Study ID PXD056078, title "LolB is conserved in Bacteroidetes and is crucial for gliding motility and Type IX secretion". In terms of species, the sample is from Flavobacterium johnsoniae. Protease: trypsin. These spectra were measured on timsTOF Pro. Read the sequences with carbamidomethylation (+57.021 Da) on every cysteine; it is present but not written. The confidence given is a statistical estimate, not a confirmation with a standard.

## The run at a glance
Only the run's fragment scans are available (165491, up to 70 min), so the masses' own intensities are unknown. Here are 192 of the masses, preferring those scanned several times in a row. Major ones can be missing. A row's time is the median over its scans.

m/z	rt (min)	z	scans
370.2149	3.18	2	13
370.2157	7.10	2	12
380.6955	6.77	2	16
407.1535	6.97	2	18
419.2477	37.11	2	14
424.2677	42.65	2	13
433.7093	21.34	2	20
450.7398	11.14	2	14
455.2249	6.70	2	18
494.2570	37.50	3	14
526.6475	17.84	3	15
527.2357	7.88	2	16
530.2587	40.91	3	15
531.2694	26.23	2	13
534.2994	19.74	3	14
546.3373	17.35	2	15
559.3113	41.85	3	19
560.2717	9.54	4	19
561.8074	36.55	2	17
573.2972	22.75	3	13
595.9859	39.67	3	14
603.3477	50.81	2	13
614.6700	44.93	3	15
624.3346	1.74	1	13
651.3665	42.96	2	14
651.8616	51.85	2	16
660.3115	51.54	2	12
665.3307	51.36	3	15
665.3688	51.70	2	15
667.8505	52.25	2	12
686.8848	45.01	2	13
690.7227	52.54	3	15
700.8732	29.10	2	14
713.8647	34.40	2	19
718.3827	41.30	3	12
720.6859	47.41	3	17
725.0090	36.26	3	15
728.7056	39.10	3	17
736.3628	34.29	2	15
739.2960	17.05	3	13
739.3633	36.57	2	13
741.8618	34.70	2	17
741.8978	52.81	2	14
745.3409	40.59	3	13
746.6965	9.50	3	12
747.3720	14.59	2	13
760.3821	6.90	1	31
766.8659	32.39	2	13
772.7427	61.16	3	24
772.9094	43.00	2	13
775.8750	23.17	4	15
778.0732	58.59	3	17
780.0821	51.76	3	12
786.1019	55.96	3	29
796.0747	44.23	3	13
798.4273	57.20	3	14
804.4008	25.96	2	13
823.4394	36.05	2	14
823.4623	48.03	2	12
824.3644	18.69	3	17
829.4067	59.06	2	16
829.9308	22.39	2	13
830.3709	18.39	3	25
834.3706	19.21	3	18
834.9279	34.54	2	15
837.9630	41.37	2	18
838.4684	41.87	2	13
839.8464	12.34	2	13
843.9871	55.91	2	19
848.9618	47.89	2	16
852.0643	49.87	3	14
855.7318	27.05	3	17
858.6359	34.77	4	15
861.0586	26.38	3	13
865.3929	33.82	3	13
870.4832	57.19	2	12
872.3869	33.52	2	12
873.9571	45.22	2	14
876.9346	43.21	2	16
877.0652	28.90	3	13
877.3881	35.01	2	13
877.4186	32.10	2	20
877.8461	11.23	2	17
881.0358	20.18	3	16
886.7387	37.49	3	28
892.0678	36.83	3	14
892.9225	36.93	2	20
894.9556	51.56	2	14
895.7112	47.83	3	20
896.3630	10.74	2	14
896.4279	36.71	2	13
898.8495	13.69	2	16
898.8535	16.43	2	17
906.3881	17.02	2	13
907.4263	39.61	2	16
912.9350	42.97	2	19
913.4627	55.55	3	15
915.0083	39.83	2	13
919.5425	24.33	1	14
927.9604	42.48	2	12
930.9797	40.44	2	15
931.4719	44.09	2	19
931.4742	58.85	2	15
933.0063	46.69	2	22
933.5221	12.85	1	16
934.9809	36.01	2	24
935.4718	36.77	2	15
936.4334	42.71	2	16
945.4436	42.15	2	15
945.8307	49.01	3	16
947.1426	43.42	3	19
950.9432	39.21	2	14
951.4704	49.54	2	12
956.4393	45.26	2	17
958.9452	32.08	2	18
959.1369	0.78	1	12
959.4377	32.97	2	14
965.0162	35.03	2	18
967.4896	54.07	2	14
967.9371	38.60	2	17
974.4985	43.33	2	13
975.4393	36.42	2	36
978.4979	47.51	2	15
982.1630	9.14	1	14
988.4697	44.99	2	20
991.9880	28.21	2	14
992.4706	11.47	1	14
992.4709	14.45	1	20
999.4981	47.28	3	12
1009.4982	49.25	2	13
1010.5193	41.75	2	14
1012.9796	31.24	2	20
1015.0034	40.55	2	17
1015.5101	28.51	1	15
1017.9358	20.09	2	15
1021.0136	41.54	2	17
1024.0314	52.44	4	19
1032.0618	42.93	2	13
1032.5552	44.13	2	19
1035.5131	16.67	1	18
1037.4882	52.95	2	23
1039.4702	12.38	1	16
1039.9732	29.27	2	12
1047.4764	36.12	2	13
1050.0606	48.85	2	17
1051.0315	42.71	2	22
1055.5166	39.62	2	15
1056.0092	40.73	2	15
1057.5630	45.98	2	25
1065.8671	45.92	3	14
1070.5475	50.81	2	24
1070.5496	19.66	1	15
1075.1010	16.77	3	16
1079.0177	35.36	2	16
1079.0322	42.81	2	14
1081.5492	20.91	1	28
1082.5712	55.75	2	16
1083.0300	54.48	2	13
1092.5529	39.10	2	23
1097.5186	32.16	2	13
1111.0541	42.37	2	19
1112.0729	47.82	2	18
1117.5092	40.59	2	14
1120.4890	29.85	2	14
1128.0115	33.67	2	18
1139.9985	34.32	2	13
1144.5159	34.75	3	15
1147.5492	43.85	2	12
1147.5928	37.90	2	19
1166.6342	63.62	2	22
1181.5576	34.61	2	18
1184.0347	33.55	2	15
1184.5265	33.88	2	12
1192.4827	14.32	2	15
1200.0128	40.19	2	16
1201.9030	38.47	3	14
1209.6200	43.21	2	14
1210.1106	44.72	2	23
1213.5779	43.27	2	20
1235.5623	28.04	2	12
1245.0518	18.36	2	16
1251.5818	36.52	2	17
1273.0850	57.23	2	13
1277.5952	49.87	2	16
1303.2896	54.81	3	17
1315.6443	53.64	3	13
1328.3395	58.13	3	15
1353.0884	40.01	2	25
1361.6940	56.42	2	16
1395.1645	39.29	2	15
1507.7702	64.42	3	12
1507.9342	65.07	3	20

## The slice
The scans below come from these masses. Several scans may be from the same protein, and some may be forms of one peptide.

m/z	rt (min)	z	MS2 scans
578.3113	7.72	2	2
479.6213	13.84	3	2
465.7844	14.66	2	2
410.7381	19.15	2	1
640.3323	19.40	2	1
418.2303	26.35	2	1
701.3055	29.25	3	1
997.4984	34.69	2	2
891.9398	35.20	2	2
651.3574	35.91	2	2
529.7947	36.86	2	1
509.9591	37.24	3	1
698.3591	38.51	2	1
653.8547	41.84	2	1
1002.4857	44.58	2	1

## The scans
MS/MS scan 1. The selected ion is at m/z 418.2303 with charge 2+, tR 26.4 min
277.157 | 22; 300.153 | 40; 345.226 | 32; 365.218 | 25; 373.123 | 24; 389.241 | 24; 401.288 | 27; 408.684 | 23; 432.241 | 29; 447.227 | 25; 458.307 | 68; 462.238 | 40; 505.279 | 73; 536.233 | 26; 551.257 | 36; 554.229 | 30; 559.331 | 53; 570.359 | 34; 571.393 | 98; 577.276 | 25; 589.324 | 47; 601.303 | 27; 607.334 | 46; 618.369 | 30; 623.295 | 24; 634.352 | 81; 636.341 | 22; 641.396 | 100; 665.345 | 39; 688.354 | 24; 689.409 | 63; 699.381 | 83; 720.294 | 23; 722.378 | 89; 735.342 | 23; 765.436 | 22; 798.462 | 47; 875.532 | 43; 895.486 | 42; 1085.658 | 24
Call: IDAFIEK (prob. 0.85); LDAFIEK (prob. 0.05)
The I/L forms fit the peaks equally well.
Annotation (top candidate):
300.153	b(3)
389.241	y(3)
447.227	b(4)
589.324	y(5)-H2O
607.334	y(5)
722.378	y(6)

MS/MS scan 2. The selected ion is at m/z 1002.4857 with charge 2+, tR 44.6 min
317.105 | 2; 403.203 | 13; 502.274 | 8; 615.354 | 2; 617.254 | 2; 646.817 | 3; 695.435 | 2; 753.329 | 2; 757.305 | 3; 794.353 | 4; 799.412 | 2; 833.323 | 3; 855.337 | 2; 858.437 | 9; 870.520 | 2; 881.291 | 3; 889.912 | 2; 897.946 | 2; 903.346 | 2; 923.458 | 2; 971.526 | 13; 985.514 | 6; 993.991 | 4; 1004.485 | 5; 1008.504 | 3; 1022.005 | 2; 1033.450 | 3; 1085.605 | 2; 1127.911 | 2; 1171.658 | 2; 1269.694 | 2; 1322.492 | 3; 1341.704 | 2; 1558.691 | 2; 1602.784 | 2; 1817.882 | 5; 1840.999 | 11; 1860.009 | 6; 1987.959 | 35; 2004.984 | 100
Call: SVNDSNDTSILNELVNNR (prob. 0.90)
Annotation:
403.203	y(3)
502.274	y(4)
615.354	y(5)
617.254	b(6)
833.323	b(8)
858.437	y(7)
903.346	b(9)-NH3
971.526	y(8)
993.991	precursor-NH3^2+
1033.450	b(10)
1171.658	y(10)
1817.882	y(16)

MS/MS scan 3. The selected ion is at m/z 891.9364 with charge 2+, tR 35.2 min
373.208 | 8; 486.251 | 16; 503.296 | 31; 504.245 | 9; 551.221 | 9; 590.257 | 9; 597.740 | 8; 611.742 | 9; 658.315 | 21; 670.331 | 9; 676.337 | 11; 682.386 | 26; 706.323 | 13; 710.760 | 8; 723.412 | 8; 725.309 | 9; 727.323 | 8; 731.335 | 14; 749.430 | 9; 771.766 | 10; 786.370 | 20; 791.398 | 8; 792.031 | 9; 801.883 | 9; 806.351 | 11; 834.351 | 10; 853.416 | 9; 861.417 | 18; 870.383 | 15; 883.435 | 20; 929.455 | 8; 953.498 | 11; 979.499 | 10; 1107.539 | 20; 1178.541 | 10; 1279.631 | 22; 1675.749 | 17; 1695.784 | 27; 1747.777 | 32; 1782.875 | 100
Call: GTLTMTAQNFNTSAGLR (prob. 0.90)
Annotation:
373.208	b(4)
503.296	y(5)
504.245	b(5)
658.315	b(7)-H2O
676.337	b(7)
786.370	b(8)-H2O
883.435	precursor-NH3^2+
979.499	y(9)
1107.539	y(10)
1279.631	y(12)
1782.875	precursor

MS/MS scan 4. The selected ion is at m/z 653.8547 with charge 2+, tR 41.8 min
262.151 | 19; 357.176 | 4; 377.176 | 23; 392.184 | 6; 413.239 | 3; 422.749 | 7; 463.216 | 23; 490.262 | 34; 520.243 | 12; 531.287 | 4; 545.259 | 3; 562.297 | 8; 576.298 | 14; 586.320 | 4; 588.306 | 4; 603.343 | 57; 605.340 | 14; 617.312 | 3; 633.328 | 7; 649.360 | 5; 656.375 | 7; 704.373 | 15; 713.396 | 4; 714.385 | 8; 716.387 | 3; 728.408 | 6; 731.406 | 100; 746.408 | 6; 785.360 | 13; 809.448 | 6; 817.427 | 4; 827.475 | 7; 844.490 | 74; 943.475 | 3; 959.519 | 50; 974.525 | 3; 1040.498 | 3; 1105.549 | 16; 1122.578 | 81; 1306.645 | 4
Call: AIYDLQLIDSR (prob. 0.99)
Annotation:
262.151	y(2)
357.176	internal-DLQ
377.176	y(3)
392.184	internal-IYD
422.749	y(7)^2+
463.216	b(4)
490.262	y(4)
520.243	internal-YDLQ
576.298	b(5)
586.320	y(5)-NH3
603.343	y(5)
704.373	b(6)
713.396	y(6)-H2O
714.385	y(6)-NH3
731.406	y(6)
827.475	y(7)-NH3
844.490	y(7)
959.519	y(8)
1105.549	y(9)-NH3
1122.578	y(9)

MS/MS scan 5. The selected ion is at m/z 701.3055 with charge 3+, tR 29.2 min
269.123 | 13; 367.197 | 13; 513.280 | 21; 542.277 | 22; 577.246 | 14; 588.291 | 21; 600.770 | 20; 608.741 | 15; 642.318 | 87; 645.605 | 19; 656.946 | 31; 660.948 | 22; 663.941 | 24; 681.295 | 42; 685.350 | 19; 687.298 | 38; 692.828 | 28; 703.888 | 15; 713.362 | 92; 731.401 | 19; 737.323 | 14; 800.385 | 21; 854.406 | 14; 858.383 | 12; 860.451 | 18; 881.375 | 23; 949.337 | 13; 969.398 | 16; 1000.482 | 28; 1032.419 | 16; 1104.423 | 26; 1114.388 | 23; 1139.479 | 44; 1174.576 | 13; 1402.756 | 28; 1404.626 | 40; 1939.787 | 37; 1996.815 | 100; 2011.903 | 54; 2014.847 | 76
Call: unknown

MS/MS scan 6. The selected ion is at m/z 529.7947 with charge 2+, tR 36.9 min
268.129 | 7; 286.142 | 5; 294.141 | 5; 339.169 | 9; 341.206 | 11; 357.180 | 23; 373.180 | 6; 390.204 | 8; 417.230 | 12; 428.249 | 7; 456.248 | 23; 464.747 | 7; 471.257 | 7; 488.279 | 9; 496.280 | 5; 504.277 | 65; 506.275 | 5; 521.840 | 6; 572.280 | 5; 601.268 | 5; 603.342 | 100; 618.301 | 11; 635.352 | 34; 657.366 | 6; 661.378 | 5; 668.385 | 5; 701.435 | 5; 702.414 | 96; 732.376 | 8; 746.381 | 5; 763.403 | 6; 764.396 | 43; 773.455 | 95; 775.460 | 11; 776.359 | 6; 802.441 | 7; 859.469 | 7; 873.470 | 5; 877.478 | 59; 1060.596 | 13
Call: N(+0.98)GLAVVSIER (prob. 0.80); other (prob. 0.20)
Annotation:
268.129	b(3)-H2O
286.142	b(3)
339.169	b(4)-H2O
357.180	b(4)
428.249	a(5)
456.248	b(5)
504.277	y(4)
603.342	y(5)
702.414	y(6)
773.455	y(7)

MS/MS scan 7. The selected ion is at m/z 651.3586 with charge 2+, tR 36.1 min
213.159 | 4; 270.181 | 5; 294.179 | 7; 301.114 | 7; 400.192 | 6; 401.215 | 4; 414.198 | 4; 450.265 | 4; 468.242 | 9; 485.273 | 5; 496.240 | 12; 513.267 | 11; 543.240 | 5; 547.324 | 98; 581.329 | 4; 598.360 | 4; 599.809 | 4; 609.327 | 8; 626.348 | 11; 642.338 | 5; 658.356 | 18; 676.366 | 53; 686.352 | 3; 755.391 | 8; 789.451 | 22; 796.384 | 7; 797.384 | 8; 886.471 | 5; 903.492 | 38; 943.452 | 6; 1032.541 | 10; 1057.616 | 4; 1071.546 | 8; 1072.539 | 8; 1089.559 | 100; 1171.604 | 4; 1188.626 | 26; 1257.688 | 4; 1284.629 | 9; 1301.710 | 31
Call: IGTFKVTSTGYK (prob. 0.20); IVDAQSGNAVLSK (prob. 0.20); other (prob. 0.60)
More than one sequence is compatible with the scan.
Annotation (top candidate):
401.215	b(4)-H2O
468.242	y(4)
547.324	b(5)
755.391	y(7)
1171.604	y(11)-NH3
1188.626	y(11)
1301.710	precursor

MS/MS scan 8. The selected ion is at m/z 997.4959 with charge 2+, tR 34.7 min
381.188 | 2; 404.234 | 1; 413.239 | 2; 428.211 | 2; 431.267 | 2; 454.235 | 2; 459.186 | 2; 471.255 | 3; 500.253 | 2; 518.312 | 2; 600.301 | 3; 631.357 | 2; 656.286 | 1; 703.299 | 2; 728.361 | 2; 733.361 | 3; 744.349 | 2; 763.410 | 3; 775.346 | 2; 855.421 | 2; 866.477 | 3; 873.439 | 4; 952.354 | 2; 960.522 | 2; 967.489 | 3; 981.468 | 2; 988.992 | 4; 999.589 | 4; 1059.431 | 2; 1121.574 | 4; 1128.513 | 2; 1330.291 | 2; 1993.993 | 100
Call: TAAQVESSVNAAYANLQTR (prob. 0.60); other (prob. 0.40)
Annotation:
454.235	b(5)-NH3
471.255	b(5)
600.301	b(6)
631.357	y(5)
855.421	b(9)-H2O
873.439	b(9)
988.992	precursor-NH3^2+
1121.574	y(10)
1993.993	precursor

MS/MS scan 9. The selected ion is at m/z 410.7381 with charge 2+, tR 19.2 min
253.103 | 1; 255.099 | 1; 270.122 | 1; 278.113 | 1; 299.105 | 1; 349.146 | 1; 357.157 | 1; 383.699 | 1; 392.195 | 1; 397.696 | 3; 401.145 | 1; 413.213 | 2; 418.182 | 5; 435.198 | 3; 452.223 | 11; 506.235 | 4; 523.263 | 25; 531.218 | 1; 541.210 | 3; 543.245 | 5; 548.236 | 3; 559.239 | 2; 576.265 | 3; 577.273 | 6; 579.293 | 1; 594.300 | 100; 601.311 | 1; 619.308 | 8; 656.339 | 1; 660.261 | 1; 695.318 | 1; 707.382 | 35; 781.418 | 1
Call: LLAAYNR (prob. 0.99)
Annotation:
278.113	internal-YN
435.198	y(3)-NH3
452.223	y(3)
506.235	y(4)-NH3
523.263	y(4)
577.273	y(5)-NH3
594.300	y(5)
707.382	y(6)

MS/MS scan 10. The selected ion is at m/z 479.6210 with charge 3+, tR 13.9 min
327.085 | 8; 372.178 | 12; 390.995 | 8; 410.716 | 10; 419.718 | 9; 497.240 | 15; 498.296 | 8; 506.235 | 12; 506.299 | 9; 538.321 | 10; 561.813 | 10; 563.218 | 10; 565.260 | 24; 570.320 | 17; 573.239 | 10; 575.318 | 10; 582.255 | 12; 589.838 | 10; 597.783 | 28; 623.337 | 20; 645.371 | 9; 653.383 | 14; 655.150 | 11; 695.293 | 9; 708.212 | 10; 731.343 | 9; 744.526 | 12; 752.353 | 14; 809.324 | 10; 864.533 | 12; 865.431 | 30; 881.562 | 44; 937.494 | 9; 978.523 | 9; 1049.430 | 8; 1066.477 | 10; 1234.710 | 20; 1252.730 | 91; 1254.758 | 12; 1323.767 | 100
Call: IAIEEHKEVIKK (prob. 0.85); other (prob. 0.15)
Annotation:
372.178	internal-IEE
561.813	y(9)-NH3^2+
570.320	y(9)^2+
653.383	y(11)-H2O^2+
864.533	y(7)-NH3
881.562	y(7)
1234.710	y(10)-H2O
1252.730	y(10)
1323.767	y(11)

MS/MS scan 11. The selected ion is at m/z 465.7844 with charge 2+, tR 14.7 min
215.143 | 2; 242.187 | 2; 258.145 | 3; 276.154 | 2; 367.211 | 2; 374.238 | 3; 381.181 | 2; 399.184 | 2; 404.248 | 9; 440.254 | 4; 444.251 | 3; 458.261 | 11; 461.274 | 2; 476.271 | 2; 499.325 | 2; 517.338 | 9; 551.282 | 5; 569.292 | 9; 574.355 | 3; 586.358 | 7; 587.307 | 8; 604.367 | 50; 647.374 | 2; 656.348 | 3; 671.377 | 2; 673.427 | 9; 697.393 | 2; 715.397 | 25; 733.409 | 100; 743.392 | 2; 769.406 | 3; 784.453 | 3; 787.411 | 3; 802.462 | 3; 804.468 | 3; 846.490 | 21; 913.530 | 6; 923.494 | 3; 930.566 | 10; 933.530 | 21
Call: KEVISNLK (prob. 0.90)
Annotation:
242.187	y(2)-H2O
258.145	b(2)
374.238	y(3)
444.251	y(4)-NH3
461.274	y(4)
574.355	y(5)
671.377	b(6)
673.427	y(6)
784.453	b(7)
802.462	y(7)
930.566	precursor

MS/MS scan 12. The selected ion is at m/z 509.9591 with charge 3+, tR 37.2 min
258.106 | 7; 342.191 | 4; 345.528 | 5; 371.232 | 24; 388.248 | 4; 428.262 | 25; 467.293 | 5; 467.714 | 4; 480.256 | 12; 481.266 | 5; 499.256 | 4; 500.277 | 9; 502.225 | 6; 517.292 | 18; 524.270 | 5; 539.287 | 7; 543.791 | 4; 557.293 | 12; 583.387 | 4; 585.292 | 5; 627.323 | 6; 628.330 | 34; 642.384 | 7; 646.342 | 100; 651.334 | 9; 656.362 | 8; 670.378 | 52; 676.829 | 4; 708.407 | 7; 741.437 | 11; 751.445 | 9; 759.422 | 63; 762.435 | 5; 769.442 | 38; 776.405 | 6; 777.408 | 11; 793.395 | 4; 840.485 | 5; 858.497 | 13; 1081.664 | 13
Call: LKGELEVIEEQIK (prob. 0.85); other (prob. 0.15)
Annotation:
258.106	internal-EQ
371.232	y(3)-NH3
388.248	y(3)
500.277	y(4)-NH3
517.292	y(4)
628.330	y(5)-H2O
642.384	a(6)
646.342	y(5)
670.378	b(6)
751.445	b(7)-H2O
759.422	y(6)
769.442	b(7)
840.485	y(7)-H2O
858.497	y(7)

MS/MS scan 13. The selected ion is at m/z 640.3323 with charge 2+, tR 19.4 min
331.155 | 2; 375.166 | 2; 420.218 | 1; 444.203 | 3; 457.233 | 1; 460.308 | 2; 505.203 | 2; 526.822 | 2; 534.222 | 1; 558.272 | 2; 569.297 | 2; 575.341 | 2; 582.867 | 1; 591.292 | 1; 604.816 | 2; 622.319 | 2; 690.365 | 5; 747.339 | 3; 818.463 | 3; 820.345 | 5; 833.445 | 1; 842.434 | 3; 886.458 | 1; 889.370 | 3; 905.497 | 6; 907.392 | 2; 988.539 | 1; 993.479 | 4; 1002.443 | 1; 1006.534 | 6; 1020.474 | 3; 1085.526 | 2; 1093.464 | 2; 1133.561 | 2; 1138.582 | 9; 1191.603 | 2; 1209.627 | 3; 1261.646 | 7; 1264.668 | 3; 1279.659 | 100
Call: AAMTSKDDSILK (prob. 0.99)
Annotation:
375.166	b(4)
460.308	y(4)
558.272	b(11)-H2O^2+
569.297	y(10)^2+
575.341	y(5)
604.816	y(11)^2+
690.365	y(6)
818.463	y(7)
820.345	b(8)
889.370	b(9)-H2O
905.497	y(8)
907.392	b(9)
988.539	y(9)-H2O
1002.443	b(10)-H2O
1006.534	y(9)
1020.474	b(10)
1133.561	b(11)
1191.603	y(11)-NH3
1279.659	precursor

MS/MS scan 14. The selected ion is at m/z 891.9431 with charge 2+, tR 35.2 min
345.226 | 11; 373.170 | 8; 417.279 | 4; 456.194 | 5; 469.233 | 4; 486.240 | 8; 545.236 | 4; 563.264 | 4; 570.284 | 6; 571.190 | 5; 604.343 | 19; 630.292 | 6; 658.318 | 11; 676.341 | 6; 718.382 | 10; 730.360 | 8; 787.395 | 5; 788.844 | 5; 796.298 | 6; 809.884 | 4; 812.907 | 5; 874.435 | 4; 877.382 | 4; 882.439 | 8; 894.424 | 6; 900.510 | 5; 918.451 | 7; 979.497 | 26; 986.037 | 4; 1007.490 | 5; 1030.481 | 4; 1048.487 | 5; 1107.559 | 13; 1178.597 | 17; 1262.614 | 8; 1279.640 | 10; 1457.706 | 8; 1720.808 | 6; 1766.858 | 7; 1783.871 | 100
Same precursor as scan 3 and at about the same time. Recurring here: scan 3's b(7), y(9), y(10) and y(12).
Call: GTLTMTAQNFNTSAGLR (prob. 0.99)
Annotation:
345.226	y(3)
486.240	b(5)-H2O
604.343	y(6)
658.318	b(7)-H2O
676.341	b(7)
718.382	y(7)
812.907	y(15)^2+
918.451	b(9)
979.497	y(9)
1048.487	b(10)-NH3
1107.559	y(10)
1178.597	y(11)
1262.614	y(12)-NH3
1279.640	y(12)

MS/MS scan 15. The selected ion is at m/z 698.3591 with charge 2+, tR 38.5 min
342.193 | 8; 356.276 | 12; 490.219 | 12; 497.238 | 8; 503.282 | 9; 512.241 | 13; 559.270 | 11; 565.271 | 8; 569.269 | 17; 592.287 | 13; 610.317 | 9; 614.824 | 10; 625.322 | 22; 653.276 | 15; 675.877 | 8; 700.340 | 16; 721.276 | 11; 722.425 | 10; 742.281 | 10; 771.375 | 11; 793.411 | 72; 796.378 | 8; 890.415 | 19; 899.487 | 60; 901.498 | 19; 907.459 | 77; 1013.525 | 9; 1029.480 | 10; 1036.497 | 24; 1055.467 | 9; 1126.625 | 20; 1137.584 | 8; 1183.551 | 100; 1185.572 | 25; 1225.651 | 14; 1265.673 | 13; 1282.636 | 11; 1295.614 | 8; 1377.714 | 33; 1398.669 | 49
Call: LVFENPALSDYK (prob. 0.99)
Annotation:
512.241	y(4)
592.287	y(10)^2+
625.322	y(5)
793.411	y(7)
907.459	y(8)
1036.497	y(9)
1282.636	y(11)

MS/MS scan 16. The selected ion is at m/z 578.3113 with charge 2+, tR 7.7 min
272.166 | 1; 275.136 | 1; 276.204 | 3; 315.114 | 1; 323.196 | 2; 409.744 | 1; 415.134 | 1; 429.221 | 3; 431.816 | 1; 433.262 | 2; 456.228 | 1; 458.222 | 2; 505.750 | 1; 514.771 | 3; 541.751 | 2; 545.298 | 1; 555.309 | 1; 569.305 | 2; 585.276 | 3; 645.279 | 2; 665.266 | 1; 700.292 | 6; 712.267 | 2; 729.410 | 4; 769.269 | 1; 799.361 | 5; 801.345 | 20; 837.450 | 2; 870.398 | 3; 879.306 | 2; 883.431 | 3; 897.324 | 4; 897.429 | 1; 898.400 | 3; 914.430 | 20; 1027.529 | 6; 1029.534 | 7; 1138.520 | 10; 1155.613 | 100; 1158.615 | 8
Call: KIITDEHSGR (prob. 0.99)
Annotation:
456.228	y(4)
505.750	y(9)-NH3^2+
569.305	precursor-H2O^2+
585.276	y(5)
700.292	y(6)
801.345	y(7)
837.450	b(7)
914.430	y(8)
1027.529	y(9)
1155.613	precursor

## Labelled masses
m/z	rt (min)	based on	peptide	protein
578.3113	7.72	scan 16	KIITDEHSGR	C4-type zinc ribbon domain-containing protein (A0A1M7DL79)
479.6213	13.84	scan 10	IAIEEHKEVIKK	C4-type zinc ribbon domain-containing protein (A0A1M7DL79)
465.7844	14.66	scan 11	KEVISNLK	C4-type zinc ribbon domain-containing protein (A0A1M7DL79)
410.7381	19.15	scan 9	LLAAYNR	C4-type zinc ribbon domain-containing protein (A0A1M7DL79)
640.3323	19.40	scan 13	AAMTSKDDSILK	Ankyrin (A5FCJ6)
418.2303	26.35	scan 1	IDAFIEK	PIN domain-containing protein (A5FDQ3)
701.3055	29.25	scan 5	unknown	-
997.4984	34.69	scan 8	TAAQVESSVNAAYANLQTR (uncertain)	Starch-binding associating with outer membrane (A0A1M5VFB6), if the peptide is right
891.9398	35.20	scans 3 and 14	GTLTMTAQNFNTSAGLR	Starch-binding associating with outer membrane (A0A1M5VFB6)
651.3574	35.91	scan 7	IGTFKVTSTGYK (only a guess)	PIN domain-containing protein (A5FDQ3), if the peptide is right
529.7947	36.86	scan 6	N(+0.98)GLAVVSIER (uncertain)	C4-type zinc ribbon domain-containing protein (A0A1M7DL79), if the peptide is right
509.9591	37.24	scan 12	LKGELEVIEEQIK	C4-type zinc ribbon domain-containing protein (A0A1M7DL79)
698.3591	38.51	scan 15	LVFENPALSDYK	PIN domain-containing protein (A5FDQ3)
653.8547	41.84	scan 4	AIYDLQLIDSR	C4-type zinc ribbon domain-containing protein (A0A1M7DL79)
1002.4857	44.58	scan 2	SVNDSNDTSILNELVNNR	PIN domain-containing protein (A5FDQ3)

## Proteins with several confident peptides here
- Scans 1, 2 and 15: 3 peptides of PIN domain-containing protein (Fjoh_3658, A5FDQ3). These scans cover residues 88-105 and 132-150 of its 502 residues. Scan 7 may belong here too.
- Scans 4, 9, 10, 11, 12 and 16: 6 peptides of C4-type zinc ribbon domain-containing protein (SAMN05444388_103218, A0A1M7DL79). These scans cover residues 15-25, 57-69, 73-84, 130-137, 183-189 and 228-237 of its 259 residues. Scan 6 may belong here too.